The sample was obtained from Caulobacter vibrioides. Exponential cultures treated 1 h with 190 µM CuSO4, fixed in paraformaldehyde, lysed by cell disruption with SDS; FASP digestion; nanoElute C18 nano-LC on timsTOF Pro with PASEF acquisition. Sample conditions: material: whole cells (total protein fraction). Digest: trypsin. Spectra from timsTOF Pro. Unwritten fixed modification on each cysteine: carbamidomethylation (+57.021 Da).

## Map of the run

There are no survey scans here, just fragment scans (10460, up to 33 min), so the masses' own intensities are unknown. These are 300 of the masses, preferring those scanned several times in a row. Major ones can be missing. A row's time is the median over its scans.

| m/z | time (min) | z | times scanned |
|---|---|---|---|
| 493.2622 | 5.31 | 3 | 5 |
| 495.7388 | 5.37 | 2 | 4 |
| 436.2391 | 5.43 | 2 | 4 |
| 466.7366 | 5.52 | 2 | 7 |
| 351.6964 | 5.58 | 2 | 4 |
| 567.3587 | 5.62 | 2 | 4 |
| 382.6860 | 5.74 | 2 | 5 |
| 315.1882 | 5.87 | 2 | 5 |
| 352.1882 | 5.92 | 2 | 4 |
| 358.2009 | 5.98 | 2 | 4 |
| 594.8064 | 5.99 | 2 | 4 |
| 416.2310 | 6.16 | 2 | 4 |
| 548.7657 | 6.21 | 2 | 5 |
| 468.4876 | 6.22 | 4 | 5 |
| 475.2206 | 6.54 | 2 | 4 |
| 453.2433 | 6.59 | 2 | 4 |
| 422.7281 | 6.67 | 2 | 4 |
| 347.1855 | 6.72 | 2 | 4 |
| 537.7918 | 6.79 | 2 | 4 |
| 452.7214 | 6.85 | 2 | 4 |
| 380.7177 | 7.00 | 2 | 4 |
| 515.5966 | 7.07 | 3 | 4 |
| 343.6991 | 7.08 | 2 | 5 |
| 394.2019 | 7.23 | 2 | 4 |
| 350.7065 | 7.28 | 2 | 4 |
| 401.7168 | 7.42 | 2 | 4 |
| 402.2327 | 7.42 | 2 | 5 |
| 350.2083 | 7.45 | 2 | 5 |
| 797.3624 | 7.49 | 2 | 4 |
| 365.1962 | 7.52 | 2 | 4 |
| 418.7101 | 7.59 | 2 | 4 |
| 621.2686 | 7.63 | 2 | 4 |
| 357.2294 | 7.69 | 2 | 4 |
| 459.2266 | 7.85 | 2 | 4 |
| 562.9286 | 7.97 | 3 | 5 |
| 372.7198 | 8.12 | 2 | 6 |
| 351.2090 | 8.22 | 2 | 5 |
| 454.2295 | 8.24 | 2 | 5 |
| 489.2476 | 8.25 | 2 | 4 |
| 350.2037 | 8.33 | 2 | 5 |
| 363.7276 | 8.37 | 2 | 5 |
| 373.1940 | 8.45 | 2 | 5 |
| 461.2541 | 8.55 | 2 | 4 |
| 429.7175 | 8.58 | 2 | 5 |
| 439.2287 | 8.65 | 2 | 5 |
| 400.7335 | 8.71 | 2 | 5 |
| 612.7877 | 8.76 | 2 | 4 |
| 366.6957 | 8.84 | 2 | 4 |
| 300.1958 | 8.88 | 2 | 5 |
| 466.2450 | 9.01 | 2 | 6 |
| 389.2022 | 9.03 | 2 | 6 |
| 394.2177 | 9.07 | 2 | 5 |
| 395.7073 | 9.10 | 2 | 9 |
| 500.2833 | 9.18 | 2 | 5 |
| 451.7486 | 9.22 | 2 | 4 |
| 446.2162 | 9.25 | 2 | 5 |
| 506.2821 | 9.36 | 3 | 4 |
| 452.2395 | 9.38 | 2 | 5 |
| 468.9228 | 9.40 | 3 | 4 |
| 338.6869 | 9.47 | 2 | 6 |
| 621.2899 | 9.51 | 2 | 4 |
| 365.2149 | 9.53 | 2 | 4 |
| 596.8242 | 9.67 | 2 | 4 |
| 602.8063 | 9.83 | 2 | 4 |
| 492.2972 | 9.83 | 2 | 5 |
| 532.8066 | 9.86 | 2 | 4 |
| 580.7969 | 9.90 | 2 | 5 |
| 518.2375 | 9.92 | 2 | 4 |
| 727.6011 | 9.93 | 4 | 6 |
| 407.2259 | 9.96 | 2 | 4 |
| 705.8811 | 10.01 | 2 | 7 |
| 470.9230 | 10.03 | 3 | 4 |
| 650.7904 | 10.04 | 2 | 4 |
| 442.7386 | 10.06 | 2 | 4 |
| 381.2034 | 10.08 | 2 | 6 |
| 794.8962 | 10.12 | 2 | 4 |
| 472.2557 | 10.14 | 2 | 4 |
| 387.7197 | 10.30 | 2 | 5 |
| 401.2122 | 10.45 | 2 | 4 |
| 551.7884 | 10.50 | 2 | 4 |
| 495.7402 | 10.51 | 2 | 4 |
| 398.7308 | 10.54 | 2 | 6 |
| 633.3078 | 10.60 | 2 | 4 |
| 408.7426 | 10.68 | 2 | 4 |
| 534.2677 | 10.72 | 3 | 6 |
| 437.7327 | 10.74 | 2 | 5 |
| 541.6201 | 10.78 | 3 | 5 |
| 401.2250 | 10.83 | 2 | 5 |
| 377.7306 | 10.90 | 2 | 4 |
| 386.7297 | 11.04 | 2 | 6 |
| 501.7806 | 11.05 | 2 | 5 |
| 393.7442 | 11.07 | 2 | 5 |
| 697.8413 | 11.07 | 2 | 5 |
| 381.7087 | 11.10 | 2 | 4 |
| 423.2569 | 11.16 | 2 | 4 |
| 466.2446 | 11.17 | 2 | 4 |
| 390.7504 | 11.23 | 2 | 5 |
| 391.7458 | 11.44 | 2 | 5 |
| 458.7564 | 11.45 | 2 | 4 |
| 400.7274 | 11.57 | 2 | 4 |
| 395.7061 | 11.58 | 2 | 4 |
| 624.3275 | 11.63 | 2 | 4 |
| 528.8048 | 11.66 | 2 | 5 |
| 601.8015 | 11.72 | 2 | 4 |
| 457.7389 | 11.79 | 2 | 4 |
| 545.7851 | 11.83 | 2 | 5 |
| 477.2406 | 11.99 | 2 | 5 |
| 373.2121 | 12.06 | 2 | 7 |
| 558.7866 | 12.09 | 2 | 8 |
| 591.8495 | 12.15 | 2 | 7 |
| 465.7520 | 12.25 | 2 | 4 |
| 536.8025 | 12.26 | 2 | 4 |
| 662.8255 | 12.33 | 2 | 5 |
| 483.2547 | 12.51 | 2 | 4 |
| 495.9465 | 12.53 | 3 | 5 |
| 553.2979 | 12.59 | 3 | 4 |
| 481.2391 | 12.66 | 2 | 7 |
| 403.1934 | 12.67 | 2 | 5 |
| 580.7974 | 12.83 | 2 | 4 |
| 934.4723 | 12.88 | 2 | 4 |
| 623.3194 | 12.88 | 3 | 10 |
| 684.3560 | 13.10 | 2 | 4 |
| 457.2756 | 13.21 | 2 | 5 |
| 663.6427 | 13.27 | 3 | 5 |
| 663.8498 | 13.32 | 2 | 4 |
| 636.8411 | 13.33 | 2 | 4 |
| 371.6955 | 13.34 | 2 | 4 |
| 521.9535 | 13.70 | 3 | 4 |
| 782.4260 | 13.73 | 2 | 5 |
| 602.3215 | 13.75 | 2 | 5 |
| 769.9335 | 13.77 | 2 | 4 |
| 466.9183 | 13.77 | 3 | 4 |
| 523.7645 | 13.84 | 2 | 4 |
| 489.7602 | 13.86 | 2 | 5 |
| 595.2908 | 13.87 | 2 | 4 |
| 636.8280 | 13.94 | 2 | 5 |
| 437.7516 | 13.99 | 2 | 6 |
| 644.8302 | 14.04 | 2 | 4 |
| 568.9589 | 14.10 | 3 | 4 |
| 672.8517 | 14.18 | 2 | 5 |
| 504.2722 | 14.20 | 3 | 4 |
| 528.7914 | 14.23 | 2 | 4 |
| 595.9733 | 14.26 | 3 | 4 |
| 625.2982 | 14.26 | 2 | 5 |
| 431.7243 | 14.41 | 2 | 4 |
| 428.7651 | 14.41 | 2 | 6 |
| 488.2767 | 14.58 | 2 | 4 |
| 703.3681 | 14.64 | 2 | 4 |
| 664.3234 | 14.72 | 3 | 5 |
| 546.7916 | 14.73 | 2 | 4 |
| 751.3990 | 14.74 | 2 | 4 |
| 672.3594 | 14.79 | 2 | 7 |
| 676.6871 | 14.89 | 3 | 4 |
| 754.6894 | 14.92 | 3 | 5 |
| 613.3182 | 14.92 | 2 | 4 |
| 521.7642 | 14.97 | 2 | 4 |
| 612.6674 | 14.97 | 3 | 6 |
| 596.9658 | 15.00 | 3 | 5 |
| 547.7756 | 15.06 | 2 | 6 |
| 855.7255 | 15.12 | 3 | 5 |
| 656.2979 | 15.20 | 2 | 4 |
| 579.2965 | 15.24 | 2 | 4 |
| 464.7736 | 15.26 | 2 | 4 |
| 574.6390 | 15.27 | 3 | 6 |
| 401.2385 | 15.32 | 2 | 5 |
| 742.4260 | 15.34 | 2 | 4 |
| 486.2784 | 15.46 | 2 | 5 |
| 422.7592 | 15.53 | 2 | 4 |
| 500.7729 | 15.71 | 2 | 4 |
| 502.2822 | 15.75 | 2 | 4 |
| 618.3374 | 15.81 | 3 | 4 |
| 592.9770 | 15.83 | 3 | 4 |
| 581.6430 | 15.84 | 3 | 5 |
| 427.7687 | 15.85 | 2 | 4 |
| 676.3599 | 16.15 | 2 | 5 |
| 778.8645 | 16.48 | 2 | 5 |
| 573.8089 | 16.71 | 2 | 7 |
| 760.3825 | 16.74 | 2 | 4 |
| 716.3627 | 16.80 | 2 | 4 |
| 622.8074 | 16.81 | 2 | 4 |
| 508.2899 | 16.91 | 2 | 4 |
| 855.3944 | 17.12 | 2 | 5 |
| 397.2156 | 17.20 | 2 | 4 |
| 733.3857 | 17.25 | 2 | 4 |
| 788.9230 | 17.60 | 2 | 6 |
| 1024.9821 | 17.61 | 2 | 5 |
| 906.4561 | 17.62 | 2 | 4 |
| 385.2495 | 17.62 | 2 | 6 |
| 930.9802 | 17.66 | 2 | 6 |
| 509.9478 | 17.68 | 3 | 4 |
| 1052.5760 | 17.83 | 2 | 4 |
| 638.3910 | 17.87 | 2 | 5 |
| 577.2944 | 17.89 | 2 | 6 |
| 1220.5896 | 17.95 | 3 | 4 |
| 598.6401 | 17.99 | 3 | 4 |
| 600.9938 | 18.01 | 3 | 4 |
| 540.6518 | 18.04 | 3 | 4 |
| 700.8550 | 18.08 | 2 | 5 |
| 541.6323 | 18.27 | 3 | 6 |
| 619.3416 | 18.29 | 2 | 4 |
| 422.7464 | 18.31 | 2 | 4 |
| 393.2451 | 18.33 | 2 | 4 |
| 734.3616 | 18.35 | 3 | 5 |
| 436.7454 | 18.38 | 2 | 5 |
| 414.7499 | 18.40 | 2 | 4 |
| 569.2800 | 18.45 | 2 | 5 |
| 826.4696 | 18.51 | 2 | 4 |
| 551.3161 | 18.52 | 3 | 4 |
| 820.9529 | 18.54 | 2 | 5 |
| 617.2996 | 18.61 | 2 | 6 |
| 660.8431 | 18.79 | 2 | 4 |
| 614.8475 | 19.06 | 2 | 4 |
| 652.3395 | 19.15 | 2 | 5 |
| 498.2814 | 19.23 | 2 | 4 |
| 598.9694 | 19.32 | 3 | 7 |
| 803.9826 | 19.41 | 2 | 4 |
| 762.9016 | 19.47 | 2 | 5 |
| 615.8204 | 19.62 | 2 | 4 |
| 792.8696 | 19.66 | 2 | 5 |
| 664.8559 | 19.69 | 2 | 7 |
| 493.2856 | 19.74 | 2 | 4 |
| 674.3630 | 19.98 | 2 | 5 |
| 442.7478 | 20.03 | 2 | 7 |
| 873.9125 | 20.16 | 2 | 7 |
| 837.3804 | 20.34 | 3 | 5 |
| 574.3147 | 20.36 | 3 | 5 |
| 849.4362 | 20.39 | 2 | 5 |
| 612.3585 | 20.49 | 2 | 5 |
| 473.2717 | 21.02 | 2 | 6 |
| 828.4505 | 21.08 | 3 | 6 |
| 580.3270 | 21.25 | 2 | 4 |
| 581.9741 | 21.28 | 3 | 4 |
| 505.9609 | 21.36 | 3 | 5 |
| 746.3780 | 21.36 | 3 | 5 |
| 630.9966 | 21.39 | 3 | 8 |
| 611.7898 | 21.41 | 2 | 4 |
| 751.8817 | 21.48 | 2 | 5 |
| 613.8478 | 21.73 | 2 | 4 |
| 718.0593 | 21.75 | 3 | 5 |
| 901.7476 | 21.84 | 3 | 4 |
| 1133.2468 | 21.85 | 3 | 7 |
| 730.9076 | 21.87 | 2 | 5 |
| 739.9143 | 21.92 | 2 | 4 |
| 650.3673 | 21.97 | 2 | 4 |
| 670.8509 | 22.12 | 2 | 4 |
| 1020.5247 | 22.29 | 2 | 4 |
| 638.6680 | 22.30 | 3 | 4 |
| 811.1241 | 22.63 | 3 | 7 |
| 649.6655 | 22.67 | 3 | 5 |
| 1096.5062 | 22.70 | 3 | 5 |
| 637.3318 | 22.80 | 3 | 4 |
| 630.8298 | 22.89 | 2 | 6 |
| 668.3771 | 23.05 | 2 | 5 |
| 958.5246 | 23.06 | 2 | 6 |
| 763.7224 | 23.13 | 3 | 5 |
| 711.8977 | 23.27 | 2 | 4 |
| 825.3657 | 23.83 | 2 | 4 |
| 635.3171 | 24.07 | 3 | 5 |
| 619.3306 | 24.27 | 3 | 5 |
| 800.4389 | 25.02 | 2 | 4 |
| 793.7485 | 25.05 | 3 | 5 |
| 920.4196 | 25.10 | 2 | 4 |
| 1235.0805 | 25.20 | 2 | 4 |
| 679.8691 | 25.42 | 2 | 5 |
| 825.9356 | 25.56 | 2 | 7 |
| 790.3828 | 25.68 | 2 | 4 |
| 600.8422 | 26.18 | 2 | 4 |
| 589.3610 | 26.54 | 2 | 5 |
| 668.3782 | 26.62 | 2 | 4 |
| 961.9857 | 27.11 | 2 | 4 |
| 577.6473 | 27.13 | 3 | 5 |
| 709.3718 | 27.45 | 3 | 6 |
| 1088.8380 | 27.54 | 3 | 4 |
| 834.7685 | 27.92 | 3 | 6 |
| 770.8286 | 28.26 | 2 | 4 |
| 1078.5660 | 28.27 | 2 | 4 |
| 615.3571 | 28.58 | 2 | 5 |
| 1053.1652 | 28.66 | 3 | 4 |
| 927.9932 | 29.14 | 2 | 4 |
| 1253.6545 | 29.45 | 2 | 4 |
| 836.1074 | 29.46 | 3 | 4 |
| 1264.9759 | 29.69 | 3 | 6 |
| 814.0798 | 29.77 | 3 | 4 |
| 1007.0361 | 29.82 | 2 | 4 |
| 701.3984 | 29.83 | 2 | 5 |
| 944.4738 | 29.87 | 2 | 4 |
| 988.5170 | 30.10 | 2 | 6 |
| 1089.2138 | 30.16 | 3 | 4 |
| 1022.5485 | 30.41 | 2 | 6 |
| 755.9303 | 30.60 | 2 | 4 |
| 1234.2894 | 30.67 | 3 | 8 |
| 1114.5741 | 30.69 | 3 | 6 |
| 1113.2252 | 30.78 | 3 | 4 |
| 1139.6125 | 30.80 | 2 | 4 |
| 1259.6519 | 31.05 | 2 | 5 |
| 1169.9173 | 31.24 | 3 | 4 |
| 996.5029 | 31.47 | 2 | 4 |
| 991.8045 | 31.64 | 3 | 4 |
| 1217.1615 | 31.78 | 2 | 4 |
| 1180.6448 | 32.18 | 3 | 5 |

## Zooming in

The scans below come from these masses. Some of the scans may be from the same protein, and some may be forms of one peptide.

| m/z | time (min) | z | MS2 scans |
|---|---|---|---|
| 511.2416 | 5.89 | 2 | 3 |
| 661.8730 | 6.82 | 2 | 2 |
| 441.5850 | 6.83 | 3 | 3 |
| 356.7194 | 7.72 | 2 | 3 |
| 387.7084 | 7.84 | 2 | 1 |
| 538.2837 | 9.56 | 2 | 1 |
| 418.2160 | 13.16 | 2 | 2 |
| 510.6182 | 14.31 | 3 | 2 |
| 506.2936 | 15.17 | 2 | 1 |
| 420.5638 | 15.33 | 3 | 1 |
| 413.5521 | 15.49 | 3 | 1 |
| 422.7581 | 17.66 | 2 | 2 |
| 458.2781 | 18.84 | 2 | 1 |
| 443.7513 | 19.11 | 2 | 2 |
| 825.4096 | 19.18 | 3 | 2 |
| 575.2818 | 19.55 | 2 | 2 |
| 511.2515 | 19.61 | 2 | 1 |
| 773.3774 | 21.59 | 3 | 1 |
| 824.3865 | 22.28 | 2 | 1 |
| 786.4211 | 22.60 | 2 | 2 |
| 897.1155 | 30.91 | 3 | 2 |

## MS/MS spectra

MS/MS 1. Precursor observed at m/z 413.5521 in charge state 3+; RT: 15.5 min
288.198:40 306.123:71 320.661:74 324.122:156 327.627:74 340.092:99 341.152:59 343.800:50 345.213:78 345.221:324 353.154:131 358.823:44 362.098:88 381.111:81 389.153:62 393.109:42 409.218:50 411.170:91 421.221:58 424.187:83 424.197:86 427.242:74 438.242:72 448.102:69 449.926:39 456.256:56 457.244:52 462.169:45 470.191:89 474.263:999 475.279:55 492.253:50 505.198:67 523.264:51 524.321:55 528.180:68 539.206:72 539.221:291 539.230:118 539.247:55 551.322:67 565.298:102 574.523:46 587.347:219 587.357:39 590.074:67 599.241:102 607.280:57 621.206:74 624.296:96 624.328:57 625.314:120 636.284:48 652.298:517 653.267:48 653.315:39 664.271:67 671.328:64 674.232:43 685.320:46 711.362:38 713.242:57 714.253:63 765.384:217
Candidate peptides:
- SQHADLLEGIR, probability 99%
Source protein: ATP synthase subunit alpha (atpA, Q9A2V7)
Assigned peaks: y2 at 288.198; y3 at 345.221; b3 at 353.154; b4 at 424.197; y4-H2O at 456.256; y4-NH3 at 457.244; y4 at 474.263; b5 at 539.221; y5 at 587.347; b6 at 652.298; b7 at 765.384

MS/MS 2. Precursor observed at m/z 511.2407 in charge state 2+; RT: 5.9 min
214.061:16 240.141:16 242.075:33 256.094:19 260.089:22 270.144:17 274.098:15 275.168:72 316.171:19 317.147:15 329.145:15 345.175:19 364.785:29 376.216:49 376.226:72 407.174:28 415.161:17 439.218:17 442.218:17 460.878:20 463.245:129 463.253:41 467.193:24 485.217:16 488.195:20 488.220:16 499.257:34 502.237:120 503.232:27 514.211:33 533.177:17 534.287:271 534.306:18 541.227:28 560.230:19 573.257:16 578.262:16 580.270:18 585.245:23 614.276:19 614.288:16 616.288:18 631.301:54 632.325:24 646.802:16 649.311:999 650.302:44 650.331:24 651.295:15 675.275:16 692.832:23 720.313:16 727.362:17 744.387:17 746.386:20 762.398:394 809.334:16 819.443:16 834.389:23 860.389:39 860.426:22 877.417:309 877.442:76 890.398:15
Candidate peptides:
- GSDLDASTQK, probability 99%
Source protein: ATP synthase subunit alpha (atpA, Q9A2V7)
Assigned peaks: b3-H2O at 242.075; b3 at 260.089; y2 at 275.168; y3 at 376.216; y8 2+ at 439.218; y4 at 463.253; b5 at 488.195; prec-H2O 2+ at 502.237; y5 at 534.287; b6-H2O at 541.227; y6-H2O at 631.301; y6 at 649.311; y7-H2O at 744.387; y7 at 762.398; y8-NH3 at 860.389; y8 at 877.417

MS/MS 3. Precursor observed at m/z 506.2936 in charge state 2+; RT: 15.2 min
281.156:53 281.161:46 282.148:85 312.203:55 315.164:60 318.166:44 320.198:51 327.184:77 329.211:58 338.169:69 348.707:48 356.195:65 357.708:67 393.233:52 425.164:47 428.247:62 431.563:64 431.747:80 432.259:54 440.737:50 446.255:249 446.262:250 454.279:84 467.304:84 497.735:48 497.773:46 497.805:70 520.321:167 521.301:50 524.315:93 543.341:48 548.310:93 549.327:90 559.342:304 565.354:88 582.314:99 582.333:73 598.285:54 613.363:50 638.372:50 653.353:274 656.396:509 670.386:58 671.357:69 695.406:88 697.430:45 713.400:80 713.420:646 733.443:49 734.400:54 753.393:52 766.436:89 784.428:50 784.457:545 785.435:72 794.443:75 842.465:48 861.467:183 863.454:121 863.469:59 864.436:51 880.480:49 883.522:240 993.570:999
Candidate peptides:
- QVAGPIKGEL, probability 99%
Source protein: ATP synthase subunit alpha (atpA, Q9A2V7)
Assigned peaks: b3-H2O at 281.161; b3-NH3 at 282.148; internal KGE at 315.164; y3 at 318.166; b4 at 356.195; y4-H2O at 428.247; b9-H2O 2+ at 431.747; y4 at 446.262; b6-H2O at 548.310; y5 at 559.342; y6 at 656.396; y7-H2O at 695.406; y7 at 713.420; b8-H2O at 733.443; y8-H2O at 766.436; y8 at 784.457; b9-NH3 at 863.469; b9 at 880.480; y9 at 883.522

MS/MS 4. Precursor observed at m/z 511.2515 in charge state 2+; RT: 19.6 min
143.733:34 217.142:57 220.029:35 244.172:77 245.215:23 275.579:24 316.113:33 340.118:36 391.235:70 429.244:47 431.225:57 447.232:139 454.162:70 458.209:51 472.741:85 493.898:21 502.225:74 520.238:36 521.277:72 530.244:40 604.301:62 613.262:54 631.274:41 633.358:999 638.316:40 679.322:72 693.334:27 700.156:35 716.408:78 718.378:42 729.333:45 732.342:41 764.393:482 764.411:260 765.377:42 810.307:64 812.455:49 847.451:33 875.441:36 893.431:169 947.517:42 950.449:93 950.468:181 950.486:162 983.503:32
Candidate peptides:
- AGEMLEFPK, probability 99%
Source protein: ATP synthase subunit alpha (atpA, Q9A2V7)
Assigned peaks: y3 at 391.235; y7 2+ at 447.232; b5 at 502.225; b6-H2O at 613.262; b6 at 631.274; y5 at 633.358; y6 at 764.393; y7-H2O at 875.441; y7 at 893.431; y8 at 950.468

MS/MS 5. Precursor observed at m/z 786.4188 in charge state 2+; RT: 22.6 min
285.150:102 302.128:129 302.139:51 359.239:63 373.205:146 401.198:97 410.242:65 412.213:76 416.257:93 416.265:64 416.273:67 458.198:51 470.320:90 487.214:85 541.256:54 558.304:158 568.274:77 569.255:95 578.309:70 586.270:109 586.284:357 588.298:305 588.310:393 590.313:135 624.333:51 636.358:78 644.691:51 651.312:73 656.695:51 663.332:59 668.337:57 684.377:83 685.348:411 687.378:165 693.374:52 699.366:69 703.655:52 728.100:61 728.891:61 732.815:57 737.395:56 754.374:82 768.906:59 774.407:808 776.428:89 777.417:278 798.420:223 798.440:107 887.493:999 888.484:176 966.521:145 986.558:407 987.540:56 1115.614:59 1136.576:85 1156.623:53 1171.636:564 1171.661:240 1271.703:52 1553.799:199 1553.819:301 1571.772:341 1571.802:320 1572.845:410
Candidate peptides:
- VSDVGQVLSVGDGIAR, probability 99%
Source protein: ATP synthase subunit alpha (atpA, Q9A2V7)
Assigned peaks: b3 at 302.139; y3 at 359.239; a4 at 373.205; b4 at 401.198; y4 at 416.265; b6-H2O at 568.274; b6-NH3 at 569.255; b6 at 586.284; y6 at 588.310; b7-NH3 at 668.337; y14-H2O 2+ at 684.377; b7 at 685.348; y7 at 687.378; y14 2+ at 693.374; y8 at 774.407; prec-H2O 2+ at 777.417; b8 at 798.440; y9 at 887.493; b10-H2O at 966.521; y10 at 986.558; y12 at 1171.636

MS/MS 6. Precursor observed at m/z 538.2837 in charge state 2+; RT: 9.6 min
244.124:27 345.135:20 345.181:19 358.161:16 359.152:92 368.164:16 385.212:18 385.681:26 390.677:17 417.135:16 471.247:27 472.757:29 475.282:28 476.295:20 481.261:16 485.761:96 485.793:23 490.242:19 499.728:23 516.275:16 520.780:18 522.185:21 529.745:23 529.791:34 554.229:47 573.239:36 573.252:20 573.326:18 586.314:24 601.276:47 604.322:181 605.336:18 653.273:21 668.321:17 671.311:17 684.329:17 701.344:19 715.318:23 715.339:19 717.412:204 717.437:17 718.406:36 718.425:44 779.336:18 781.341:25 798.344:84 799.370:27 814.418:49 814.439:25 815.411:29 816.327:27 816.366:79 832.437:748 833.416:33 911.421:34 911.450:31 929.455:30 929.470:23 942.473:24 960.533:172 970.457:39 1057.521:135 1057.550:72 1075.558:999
Candidate peptides:
- DKDLENTLK, probability 99%
Source protein: ATP synthase subunit alpha (atpA, Q9A2V7)
Assigned peaks: b2 at 244.124; internal ENT at 345.135; b6 2+ at 358.161; b3 at 359.152; y4 at 475.282; y5-H2O at 586.314; b5 at 601.276; y5 at 604.322; b6 at 715.318; y6 at 717.412; b7-H2O at 798.344; y7-H2O at 814.439; y7-NH3 at 815.411; b7 at 816.366; y7 at 832.437; b8-H2O at 911.450; b8 at 929.455; y8 at 960.533; prec at 1075.558

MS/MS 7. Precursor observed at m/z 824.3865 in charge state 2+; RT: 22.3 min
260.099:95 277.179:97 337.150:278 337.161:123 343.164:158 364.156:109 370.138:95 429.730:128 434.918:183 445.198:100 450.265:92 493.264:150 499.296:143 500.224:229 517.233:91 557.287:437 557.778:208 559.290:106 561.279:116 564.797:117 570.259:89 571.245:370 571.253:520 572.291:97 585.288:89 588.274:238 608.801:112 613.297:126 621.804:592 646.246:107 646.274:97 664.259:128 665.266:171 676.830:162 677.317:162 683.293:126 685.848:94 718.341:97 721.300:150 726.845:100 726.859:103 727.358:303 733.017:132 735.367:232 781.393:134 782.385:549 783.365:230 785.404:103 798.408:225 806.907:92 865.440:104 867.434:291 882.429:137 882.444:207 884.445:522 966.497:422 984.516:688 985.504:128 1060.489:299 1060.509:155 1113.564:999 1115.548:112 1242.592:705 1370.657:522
Candidate peptides:
- QPQYAPLSVEEQVC, probability 99%
Source protein: ATP synthase subunit alpha (atpA, Q9A2V7)
Assigned peaks: b3-NH3 at 337.150; b4 at 517.233; b5-H2O at 570.259; b5-NH3 at 571.253; b5 at 588.274; y5-H2O at 646.246; y5 at 664.259; b7-NH3 at 781.393; b7 at 798.408; b8-H2O at 867.434; b9-H2O at 966.497; b9 at 984.516; y9 at 1060.489; b10 at 1113.564; b11 at 1242.592; b12 at 1370.657

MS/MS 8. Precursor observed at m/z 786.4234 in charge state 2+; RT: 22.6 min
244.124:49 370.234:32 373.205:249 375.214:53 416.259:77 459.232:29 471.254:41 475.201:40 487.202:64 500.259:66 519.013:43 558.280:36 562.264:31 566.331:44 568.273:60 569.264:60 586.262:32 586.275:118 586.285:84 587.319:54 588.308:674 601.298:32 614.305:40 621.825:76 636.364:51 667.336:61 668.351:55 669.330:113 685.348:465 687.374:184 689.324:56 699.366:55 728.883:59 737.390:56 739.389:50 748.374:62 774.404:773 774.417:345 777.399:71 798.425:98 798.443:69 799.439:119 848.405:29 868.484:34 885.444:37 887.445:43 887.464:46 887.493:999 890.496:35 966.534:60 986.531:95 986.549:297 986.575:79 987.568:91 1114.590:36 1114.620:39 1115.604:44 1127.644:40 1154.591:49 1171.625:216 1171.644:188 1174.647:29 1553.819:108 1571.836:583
The same precursor as scan 5 and at about the same time. Recurring here: that scan's b8, y4, y6, y7, y8, y9, y10 and y12.
Candidate peptides:
- VSDVGQVLSVGDGIAR, probability 99%
Source protein: ATP synthase subunit alpha (atpA, Q9A2V7)
Assigned peaks: y4 at 416.259; b6-H2O at 568.273; b6-NH3 at 569.264; b6 at 586.285; y6 at 588.308; b7-H2O at 667.336; b7 at 685.348; y7 at 687.374; y8 at 774.417; b8 at 798.443; y9 at 887.493; b10-H2O at 966.534; y10 at 986.575; y11 at 1114.620; y12 at 1171.644; prec at 1571.836

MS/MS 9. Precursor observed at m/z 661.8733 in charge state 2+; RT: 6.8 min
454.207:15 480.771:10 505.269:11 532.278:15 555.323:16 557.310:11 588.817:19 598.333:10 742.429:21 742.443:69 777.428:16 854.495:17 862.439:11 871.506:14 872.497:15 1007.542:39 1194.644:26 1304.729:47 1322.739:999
Candidate peptides:
- KSVHEPVQTGLK, probability 90%
Source protein: ATP synthase subunit alpha (atpA, Q9A2V7)
Assigned peaks: b10 2+ at 532.278; b11 2+ at 588.817; y7 at 742.443; b7 at 777.428; y11 at 1194.644; prec at 1322.739

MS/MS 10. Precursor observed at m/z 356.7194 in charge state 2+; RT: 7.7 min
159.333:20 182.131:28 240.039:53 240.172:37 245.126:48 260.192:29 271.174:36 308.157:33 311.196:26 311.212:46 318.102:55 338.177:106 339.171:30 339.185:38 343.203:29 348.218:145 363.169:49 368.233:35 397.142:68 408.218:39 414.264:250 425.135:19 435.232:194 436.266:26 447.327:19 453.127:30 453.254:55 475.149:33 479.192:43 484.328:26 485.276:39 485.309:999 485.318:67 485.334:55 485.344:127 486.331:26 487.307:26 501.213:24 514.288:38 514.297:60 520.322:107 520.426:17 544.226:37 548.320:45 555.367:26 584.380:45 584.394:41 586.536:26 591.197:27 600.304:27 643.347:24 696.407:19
Relative to scan 3, this peptide measures about 299.15 Da lighter. Shifted by that mass: that scan's y5 to 260.192 (y2 here), y7 to 414.264 (y4 here), y8 to 485.309 (y5 here), y9 to 584.380 (y6 here).
Candidate peptides:
- QVAGPIK, probability 85%
Source protein: ATP synthase subunit alpha (atpA, Q9A2V7)
Assigned peaks: y2 at 260.192; a3 at 271.174; b4-H2O at 338.177; b4-NH3 at 339.171; y4 at 414.264; b5-H2O at 435.232; b5 at 453.254; y5 at 485.309; b6-H2O at 548.320; y6 at 584.380

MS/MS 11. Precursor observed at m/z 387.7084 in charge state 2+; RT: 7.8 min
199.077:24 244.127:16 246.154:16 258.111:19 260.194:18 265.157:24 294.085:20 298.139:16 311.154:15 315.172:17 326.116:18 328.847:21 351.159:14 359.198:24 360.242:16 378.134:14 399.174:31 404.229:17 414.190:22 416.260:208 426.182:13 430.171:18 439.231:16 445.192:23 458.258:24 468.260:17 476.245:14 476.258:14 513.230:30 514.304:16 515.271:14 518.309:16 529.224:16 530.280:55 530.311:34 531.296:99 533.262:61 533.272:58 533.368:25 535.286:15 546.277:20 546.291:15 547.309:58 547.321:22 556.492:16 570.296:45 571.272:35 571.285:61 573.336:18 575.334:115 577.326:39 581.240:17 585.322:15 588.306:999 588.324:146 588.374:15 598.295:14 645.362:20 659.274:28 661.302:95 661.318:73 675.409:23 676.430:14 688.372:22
Candidate peptides:
- SVGDGIAR, probability 90%
Source protein: ATP synthase subunit alpha (atpA, Q9A2V7)
Assigned peaks: b3 at 244.127; y2 at 246.154; y4 at 416.260; y6-H2O at 570.296; y6-NH3 at 571.285; y6 at 588.306

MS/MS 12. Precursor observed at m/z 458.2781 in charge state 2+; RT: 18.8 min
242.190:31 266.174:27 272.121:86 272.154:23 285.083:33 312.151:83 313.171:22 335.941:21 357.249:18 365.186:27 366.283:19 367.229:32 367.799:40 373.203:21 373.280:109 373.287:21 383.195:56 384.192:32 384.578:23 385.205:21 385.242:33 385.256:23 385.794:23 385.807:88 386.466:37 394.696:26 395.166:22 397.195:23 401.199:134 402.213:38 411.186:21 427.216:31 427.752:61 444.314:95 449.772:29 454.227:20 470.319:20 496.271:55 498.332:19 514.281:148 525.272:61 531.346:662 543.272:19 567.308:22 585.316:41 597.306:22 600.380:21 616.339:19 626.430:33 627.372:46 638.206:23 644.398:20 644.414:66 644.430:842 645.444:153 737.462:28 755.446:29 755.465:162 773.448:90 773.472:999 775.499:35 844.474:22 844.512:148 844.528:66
Candidate peptides:
- AAEISAILK, probability 99%
Source protein: ATP synthase subunit alpha (atpA, Q9A2V7)
Assigned peaks: y5 2+ at 266.174; b3 at 272.121; y3 at 373.280; b4 at 385.205; internal ISAI at 385.242; internal AEIS at 401.199; y4 at 444.314; b5-H2O at 454.227; y5 at 531.346; b6 at 543.272; y6 at 644.430; y7-H2O at 755.465; y7 at 773.472; y8 at 844.512

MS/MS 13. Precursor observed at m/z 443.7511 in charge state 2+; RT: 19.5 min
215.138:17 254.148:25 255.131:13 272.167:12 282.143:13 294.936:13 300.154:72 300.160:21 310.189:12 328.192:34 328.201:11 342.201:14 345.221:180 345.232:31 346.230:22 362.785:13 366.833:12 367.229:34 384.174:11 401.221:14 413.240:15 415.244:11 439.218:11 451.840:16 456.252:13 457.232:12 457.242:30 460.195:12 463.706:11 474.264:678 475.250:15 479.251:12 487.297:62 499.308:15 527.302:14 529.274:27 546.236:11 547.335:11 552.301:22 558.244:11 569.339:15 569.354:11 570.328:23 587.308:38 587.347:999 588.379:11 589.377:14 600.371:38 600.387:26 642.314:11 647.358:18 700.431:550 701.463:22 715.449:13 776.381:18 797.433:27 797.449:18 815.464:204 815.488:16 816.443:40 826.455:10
Relative to scan 1, this peptide measures about 352.15 Da lighter. The peaks in common include that scan's y3, y4 and y5. Shifted by that mass: scan 1's b6 to 300.154 (b3 here), b7 to 413.240 (b4 here).
Candidate peptides:
- ADLLEGIR, probability 99%
Source protein: ATP synthase subunit alpha (atpA, Q9A2V7)
Assigned peaks: b3-H2O at 282.143; b3 at 300.154; internal DLL at 342.201; y3 at 345.221; b4 at 413.240; y4-H2O at 456.252; y4-NH3 at 457.242; y4 at 474.264; y5-H2O at 569.339; y5 at 587.347; y6 at 700.431; y7-H2O at 797.449; y7 at 815.464

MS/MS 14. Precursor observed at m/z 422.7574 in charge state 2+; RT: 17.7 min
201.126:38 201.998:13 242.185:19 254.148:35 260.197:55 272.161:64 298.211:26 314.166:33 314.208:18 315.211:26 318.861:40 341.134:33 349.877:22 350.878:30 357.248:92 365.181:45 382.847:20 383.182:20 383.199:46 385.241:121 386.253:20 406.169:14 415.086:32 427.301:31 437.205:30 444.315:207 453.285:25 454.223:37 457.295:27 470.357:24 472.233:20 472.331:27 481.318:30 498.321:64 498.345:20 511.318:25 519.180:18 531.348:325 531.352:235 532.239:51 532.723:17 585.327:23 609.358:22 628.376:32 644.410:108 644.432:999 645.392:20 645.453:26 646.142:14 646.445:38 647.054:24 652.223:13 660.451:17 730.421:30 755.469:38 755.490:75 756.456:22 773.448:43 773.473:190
Against scan 12, this peptide measures about 71.04 Da lighter. Shared peaks include that scan's y4, y5, y6 and y7. Shifted by that mass: scan 12's b4 to 314.166 (b3 here), b6 to 472.233 (b5 here).
Candidate peptides:
- AEISAILK, probability 99%
Source protein: ATP synthase subunit alpha (atpA, Q9A2V7)
Assigned peaks: y2-H2O at 242.185; internal ISA-H2O at 254.148; y2 at 260.197; internal ISA at 272.161; internal AIL at 298.211; b3 at 314.166; y6-NH3 2+ at 314.208; b4-H2O at 383.199; internal ISAI at 385.241; y4 at 444.315; b5-H2O at 454.223; b5 at 472.233; y5 at 531.352; b6 at 585.327; y6 at 644.432; y7-H2O at 755.469; y7-NH3 at 756.456; y7 at 773.473

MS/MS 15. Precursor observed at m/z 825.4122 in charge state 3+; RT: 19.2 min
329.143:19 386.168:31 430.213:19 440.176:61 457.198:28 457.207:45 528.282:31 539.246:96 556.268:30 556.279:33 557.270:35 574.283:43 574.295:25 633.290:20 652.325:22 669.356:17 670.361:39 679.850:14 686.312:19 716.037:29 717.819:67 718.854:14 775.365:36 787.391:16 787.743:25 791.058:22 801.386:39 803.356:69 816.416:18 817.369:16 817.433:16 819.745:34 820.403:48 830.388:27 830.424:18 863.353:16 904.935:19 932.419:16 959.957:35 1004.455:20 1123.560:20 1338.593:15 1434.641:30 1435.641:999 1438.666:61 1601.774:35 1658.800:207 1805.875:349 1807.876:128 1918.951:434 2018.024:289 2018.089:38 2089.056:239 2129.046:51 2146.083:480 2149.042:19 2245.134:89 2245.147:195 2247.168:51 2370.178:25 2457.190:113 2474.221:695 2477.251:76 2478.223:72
Candidate peptides:
- DNVGAVIFGQDQEIKEGDEVRR, probability 90%
Source protein: ATP synthase subunit alpha (atpA, Q9A2V7)
Assigned peaks: b3 at 329.143; b4 at 386.168; b5-NH3 at 440.176; b5 at 457.207; b6-NH3 at 539.246; b6 at 556.268; b7-NH3 at 652.325; b7 at 669.356; y11 2+ at 679.850; y13 2+ at 801.386; b8 at 816.416; prec-NH3 3+ at 819.745; y13 at 1601.774; y14 at 1658.800; y15 at 1805.875; y16 at 1918.951; y17 at 2018.024; y18 at 2089.056; y19-NH3 at 2129.046; y19 at 2146.083; y20 at 2245.147; prec at 2474.221

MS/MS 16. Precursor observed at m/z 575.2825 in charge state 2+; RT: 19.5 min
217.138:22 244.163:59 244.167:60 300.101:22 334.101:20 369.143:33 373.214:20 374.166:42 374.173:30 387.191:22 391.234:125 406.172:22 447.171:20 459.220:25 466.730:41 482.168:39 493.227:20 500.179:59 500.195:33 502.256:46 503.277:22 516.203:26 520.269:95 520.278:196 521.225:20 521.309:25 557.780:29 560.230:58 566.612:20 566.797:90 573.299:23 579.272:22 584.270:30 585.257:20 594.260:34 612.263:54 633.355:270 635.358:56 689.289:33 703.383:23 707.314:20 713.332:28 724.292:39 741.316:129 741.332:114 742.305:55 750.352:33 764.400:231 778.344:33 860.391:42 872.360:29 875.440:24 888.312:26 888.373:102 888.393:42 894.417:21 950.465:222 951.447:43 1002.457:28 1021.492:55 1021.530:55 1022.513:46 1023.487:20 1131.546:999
Compared with scan 4, this peptide measures about 128.06 Da heavier. The peaks in common include that scan's y3, y5, y6 and y8. Shifted by that mass: scan 4's y7 to 1021.492 (y9 here).
Candidate peptides:
- QAGEMLEFPK, probability 99%
Source protein: ATP synthase subunit alpha (atpA, Q9A2V7)
Assigned peaks: y2 at 244.167; b4-NH3 at 369.143; internal EML at 374.173; y3 at 391.234; y8-H2O 2+ at 466.730; b5-NH3 at 500.179; y4 at 520.278; y5 at 633.355; b7-H2O at 741.316; b7-NH3 at 742.305; y6 at 764.400; y7-H2O at 875.440; b8-H2O at 888.393; y8 at 950.465; y9 at 1021.492

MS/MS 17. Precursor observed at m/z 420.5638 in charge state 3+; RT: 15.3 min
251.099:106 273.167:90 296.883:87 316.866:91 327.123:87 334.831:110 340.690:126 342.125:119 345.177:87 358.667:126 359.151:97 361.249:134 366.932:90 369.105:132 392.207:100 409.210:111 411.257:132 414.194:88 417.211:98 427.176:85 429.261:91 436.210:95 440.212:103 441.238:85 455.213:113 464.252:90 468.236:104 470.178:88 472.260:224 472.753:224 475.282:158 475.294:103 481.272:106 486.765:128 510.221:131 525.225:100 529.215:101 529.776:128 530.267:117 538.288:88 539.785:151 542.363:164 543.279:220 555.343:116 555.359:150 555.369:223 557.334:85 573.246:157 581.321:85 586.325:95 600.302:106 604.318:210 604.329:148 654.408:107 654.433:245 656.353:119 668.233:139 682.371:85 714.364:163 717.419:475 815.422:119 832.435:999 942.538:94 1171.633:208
Relative to scan 6, the neutral mass is about 184.12 Da heavier. The peaks in common include scan 6's y4, y5, y6 and y7. Shifted by that mass: that scan's b3 to 543.279 (b5 here).
Candidate peptides:
- ALDKDLENTLK, probability 99%
Source protein: ATP synthase subunit alpha (atpA, Q9A2V7)
Assigned peaks: y3 at 361.249; y8-NH3 2+ at 472.260; y4 at 475.282; y9-NH3 2+ at 529.776; y9 2+ at 538.288; b5 at 543.279; y5-H2O at 586.325; y5 at 604.329; b6 at 656.353; y6 at 717.419; y7-NH3 at 815.422; y7 at 832.435; y8-H2O at 942.538; y10-NH3 at 1171.633

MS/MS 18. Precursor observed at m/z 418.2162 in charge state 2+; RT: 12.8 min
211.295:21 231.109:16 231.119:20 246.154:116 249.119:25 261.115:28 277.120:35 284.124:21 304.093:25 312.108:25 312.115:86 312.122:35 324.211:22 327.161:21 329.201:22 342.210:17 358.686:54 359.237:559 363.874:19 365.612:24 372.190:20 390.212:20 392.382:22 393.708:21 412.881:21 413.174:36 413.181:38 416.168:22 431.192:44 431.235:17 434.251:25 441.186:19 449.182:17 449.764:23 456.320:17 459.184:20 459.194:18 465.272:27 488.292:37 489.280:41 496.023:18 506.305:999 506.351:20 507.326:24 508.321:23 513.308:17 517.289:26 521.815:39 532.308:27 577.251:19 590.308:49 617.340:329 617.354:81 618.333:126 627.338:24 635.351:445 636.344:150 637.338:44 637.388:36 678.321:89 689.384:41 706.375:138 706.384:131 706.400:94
Candidate peptides:
- EAEFLAR, probability 99%
Source protein: ATP synthase subunit alpha (atpA, Q9A2V7)
Assigned peaks: y2 at 246.154; b3-H2O at 312.122; y3-NH3 at 342.210; y3 at 359.237; b4-H2O at 459.184; y4-H2O at 488.292; y4-NH3 at 489.280; y4 at 506.305; y5-H2O at 617.340; y5 at 635.351; y6 at 706.384

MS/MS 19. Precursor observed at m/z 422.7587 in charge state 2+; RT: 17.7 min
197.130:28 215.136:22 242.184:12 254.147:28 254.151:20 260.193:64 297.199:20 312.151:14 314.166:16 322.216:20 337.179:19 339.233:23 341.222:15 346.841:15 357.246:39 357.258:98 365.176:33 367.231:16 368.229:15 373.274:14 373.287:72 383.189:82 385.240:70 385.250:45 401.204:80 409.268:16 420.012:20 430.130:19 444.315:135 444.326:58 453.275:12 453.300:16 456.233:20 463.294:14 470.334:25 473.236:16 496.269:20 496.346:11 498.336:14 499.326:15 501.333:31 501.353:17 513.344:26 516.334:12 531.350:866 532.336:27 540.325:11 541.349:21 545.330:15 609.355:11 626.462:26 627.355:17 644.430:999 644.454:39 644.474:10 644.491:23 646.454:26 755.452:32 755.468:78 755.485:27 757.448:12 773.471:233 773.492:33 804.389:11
Same precursor as scan 14 and at about the same time. Recurring here: that scan's b3, y2, y4, y5, y6 and y7.
Candidate peptides:
- AEISAILK, probability 99%
Source protein: ATP synthase subunit alpha (atpA, Q9A2V7)
Assigned peaks: y2-H2O at 242.184; y2 at 260.193; b3 at 314.166; y3 at 373.287; b4-H2O at 383.189; internal ISAI at 385.240; b4 at 401.204; y4 at 444.315; y5-H2O at 513.344; y5 at 531.350; y6 at 644.430; y7-H2O at 755.468; y7 at 773.471

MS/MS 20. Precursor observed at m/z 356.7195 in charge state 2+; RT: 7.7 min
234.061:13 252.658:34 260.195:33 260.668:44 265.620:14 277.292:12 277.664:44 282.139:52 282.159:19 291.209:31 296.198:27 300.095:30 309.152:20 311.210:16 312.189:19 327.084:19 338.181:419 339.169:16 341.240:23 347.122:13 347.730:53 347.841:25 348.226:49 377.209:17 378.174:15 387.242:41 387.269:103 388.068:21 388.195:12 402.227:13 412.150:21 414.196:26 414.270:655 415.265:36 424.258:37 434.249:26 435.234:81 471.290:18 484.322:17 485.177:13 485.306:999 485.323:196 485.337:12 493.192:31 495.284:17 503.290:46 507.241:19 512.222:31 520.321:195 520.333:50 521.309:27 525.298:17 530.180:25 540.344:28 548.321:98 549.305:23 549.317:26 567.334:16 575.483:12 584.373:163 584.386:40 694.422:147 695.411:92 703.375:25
The same precursor as scan 10 and at about the same time. The peaks in common include that scan's y2, y4, y5 and y6.
Candidate peptides:
- QVAGPIK, probability 85%
Source protein: ATP synthase subunit alpha (atpA, Q9A2V7)
Assigned peaks: y2 at 260.195; b3-NH3 at 282.139; b4-H2O at 338.181; b4-NH3 at 339.169; y4 at 414.270; b5-H2O at 435.234; y5 at 485.306; b6-H2O at 548.321; b6-NH3 at 549.305; y6 at 584.373

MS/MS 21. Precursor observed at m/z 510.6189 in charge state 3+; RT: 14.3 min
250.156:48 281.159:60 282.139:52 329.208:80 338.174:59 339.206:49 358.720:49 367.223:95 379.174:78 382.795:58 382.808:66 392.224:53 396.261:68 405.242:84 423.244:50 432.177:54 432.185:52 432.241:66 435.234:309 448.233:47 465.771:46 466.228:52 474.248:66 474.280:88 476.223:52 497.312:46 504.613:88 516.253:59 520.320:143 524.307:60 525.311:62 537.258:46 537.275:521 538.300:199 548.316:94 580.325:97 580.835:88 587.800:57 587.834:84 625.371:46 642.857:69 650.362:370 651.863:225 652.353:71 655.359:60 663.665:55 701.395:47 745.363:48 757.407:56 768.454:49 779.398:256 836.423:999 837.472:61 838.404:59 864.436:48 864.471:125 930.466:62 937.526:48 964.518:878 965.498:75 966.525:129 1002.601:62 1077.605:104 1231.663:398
Relative to scan 3, this peptide measures about 518.26 Da heavier. Shifted by that mass: that scan's y3 to 836.423 (y7 here), y4 to 964.518 (y8 here), y5 to 1077.605 (y9 here), y7 to 1231.663 (y11 here).
Candidate peptides:
- QVAGPIKGELAQYR, probability 99%
Source protein: ATP synthase subunit alpha (atpA, Q9A2V7)
Assigned peaks: b3-H2O at 281.159; b3-NH3 at 282.139; b7-NH3 2+ at 339.206; b8-H2O 2+ at 367.223; internal GPIK at 396.261; b9-NH3 2+ at 432.241; b5-H2O at 435.234; y8-NH3 2+ at 474.248; prec-H2O 3+ at 504.613; y4 at 537.275; b6-H2O at 548.316; y10 2+ at 587.834; y12-H2O 2+ at 642.857; y5 at 650.362; y12 2+ at 651.863; y13 2+ at 701.395; y6 at 779.398; y7 at 836.423; y8 at 964.518; y9 at 1077.605; y11 at 1231.663

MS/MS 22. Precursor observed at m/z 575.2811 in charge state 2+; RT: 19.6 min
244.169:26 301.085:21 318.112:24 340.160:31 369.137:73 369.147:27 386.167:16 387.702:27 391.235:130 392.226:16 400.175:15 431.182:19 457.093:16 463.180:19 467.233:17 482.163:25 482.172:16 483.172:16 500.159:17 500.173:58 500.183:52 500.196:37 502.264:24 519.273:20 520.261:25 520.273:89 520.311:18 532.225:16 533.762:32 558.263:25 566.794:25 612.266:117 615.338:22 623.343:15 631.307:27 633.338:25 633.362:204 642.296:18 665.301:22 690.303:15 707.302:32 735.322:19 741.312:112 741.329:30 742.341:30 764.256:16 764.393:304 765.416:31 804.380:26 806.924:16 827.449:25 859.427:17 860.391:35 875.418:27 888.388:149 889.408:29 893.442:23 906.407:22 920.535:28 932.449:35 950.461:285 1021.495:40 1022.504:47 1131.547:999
The same precursor as scan 16 and at about the same time. Shared peaks include scan 16's y2, y3, y4, y5, y6, y8 and y9.
Candidate peptides:
- QAGEMLEFPK, probability 99%
Source protein: ATP synthase subunit alpha (atpA, Q9A2V7)
Assigned peaks: y2 at 244.169; internal GEM at 318.112; b4-NH3 at 369.137; b4 at 386.167; y3 at 391.235; b5-NH3 at 500.183; y4-H2O at 502.264; y4 at 520.273; y5-H2O at 615.338; y5 at 633.362; b7-H2O at 741.329; y6 at 764.393; y7-H2O at 875.418; b8-H2O at 888.388; y7 at 893.442; b8 at 906.407; y8-H2O at 932.449; y8 at 950.461; y9 at 1021.495; y9 M+1 at 1022.504

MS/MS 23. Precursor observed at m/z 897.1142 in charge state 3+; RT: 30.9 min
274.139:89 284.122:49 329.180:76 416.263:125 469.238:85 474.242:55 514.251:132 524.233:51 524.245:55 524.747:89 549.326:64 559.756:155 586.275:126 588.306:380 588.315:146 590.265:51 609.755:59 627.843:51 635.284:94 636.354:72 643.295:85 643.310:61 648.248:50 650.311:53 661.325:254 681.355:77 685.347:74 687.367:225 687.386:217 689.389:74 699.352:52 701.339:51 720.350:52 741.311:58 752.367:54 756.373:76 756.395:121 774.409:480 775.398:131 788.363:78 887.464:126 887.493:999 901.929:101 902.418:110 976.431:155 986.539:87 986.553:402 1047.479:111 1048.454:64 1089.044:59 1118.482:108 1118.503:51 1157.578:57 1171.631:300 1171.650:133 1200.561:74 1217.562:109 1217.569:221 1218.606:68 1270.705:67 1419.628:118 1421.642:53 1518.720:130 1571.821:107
Relative to scan 8, the neutral mass is about 1117.49 Da heavier. Shared peaks include that scan's y4, y6, y7, y8, y9, y10 and y12.
Candidate peptides:
- SQIANFGEEAAVSDVGQVLSVGDGIAR, probability 99%
Source protein: ATP synthase subunit alpha (atpA, Q9A2V7)
Assigned peaks: b3 at 329.180; y4 at 416.263; y6 at 588.306; b6-H2O at 643.310; b6 at 661.325; y7 at 687.386; y8-H2O at 756.395; y8 at 774.409; y9 at 887.493; b9 at 976.431; y10 at 986.553; b10 at 1047.479; b11 at 1118.503; y12 at 1171.650; b12-NH3 at 1200.561; b12 at 1217.569; y13 at 1270.705; b14 at 1419.628; b15 at 1518.720; y16 at 1571.821

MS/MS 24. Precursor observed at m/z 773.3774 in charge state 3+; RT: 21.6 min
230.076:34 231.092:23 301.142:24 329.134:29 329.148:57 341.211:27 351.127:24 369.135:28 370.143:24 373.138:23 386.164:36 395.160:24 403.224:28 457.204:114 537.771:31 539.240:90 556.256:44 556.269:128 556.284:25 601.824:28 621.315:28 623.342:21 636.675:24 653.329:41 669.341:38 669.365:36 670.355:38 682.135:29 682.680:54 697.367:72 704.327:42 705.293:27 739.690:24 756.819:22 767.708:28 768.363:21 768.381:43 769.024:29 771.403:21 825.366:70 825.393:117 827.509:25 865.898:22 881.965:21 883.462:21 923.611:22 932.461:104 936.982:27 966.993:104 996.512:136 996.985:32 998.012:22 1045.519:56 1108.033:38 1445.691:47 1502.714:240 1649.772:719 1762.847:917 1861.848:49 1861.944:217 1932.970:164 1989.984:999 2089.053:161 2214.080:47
Compared with scan 15, this peptide measures about 156.10 Da lighter. Shared peaks include that scan's b3, b4, b5, b6 and b7. Shifted by that mass: scan 15's y13 to 1445.691 (y12 here), y14 to 1502.714 (y13 here), y15 to 1649.772 (y14 here), y16 to 1762.847 (y15 here), y17 to 1861.944 (y16 here).
Candidate peptides:
- DNVGAVIFGQDQEIKEGDEVR, probability 99%
Source protein: ATP synthase subunit alpha (atpA, Q9A2V7)
Assigned peaks: b2 at 230.076; b3 at 329.148; b4-NH3 at 369.135; internal DQE at 373.138; b4 at 386.164; y3 at 403.224; b5 at 457.204; y9 2+ at 537.771; b6-NH3 at 539.240; b6 at 556.269; b7 at 669.365; y6 at 704.327; prec-NH3 3+ at 767.708; y14 2+ at 825.393; y17 2+ at 966.993; y12 at 1445.691; y13 at 1502.714; y14 at 1649.772; y15 at 1762.847; y16 at 1861.944; y17 at 1932.970; y18 at 1989.984; y19 at 2089.053

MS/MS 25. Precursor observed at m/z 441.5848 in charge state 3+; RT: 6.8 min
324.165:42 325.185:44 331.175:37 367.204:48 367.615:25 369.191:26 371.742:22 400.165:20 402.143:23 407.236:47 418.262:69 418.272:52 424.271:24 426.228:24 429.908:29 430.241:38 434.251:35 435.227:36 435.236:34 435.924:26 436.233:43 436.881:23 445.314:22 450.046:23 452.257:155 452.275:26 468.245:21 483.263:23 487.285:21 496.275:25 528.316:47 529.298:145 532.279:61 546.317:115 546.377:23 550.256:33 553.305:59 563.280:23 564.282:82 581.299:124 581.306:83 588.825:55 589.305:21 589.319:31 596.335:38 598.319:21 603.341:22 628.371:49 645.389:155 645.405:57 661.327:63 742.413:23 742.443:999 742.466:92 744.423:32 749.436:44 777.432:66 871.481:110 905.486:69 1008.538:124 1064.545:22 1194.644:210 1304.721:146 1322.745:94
Same neutral mass as scan 9, at another charge and at about the same time. The peaks in common include that scan's b7, b10 2+, b11 2+, y7 and y11.
Candidate peptides:
- KSVHEPVQTGLK, probability 99%
Source protein: ATP synthase subunit alpha (atpA, Q9A2V7)
Assigned peaks: internal SVH at 324.165; internal PVQ at 325.185; b6-NH3 2+ at 331.175; y4 at 418.262; b4-H2O at 434.251; b4-NH3 at 435.236; b4 at 452.257; y5-H2O at 528.316; y5-NH3 at 529.298; b10 2+ at 532.279; y5 at 546.317; a5 at 553.305; b5-NH3 at 564.282; b5 at 581.306; b11 2+ at 588.825; y11-NH3 2+ at 589.319; internal PVQTGL at 596.335; y6-NH3 at 628.371; y6 at 645.389; b6-NH3 at 661.327; y7 at 742.443; b7 at 777.432; y8 at 871.481; b8 at 905.486; y9 at 1008.538; y11 at 1194.644; prec at 1322.745

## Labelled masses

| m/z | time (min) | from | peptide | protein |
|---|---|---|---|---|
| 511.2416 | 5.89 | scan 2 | GSDLDASTQK | atpA |
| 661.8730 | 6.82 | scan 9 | KSVHEPVQTGLK | atpA |
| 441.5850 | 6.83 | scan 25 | KSVHEPVQTGLK | atpA |
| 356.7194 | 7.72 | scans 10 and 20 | QVAGPIK | atpA |
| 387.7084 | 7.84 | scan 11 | SVGDGIAR | atpA |
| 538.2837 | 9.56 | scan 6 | DKDLENTLK | atpA |
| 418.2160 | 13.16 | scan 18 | EAEFLAR | atpA |
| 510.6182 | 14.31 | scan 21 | QVAGPIKGELAQYR | atpA |
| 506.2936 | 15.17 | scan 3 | QVAGPIKGEL | atpA |
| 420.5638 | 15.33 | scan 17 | ALDKDLENTLK | atpA |
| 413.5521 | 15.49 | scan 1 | SQHADLLEGIR | atpA |
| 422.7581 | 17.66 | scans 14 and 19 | AEISAILK | atpA |
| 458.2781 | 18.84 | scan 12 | AAEISAILK | atpA |
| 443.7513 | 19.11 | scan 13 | ADLLEGIR | atpA |
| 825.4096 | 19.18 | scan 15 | DNVGAVIFGQDQEIKEGDEVRR | atpA |
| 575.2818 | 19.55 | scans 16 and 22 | QAGEMLEFPK | atpA |
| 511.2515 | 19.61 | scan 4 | AGEMLEFPK | atpA |
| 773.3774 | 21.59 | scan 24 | DNVGAVIFGQDQEIKEGDEVR | atpA |
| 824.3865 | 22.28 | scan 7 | QPQYAPLSVEEQVC | atpA |
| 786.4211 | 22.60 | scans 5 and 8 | VSDVGQVLSVGDGIAR | atpA |
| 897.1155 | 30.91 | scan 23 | SQIANFGEEAAVSDVGQVLSVGDGIAR | atpA |

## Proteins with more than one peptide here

- Scans 1, 2, 3, 4, 5, 6, 7, 8, 9, 10, 11, 12, 13, 14, 15, 16, 17, 18, 19, 20, 21, 22, 23, 24 and 25: 20 peptides of ATP synthase subunit alpha (atpA, Q9A2V7). These scans cover residues 5-40, 48-57, 70-91, 141-152, 386-399, 408-417, 431-444, 466-472, 475-485 and 489-499 of its 510 residues.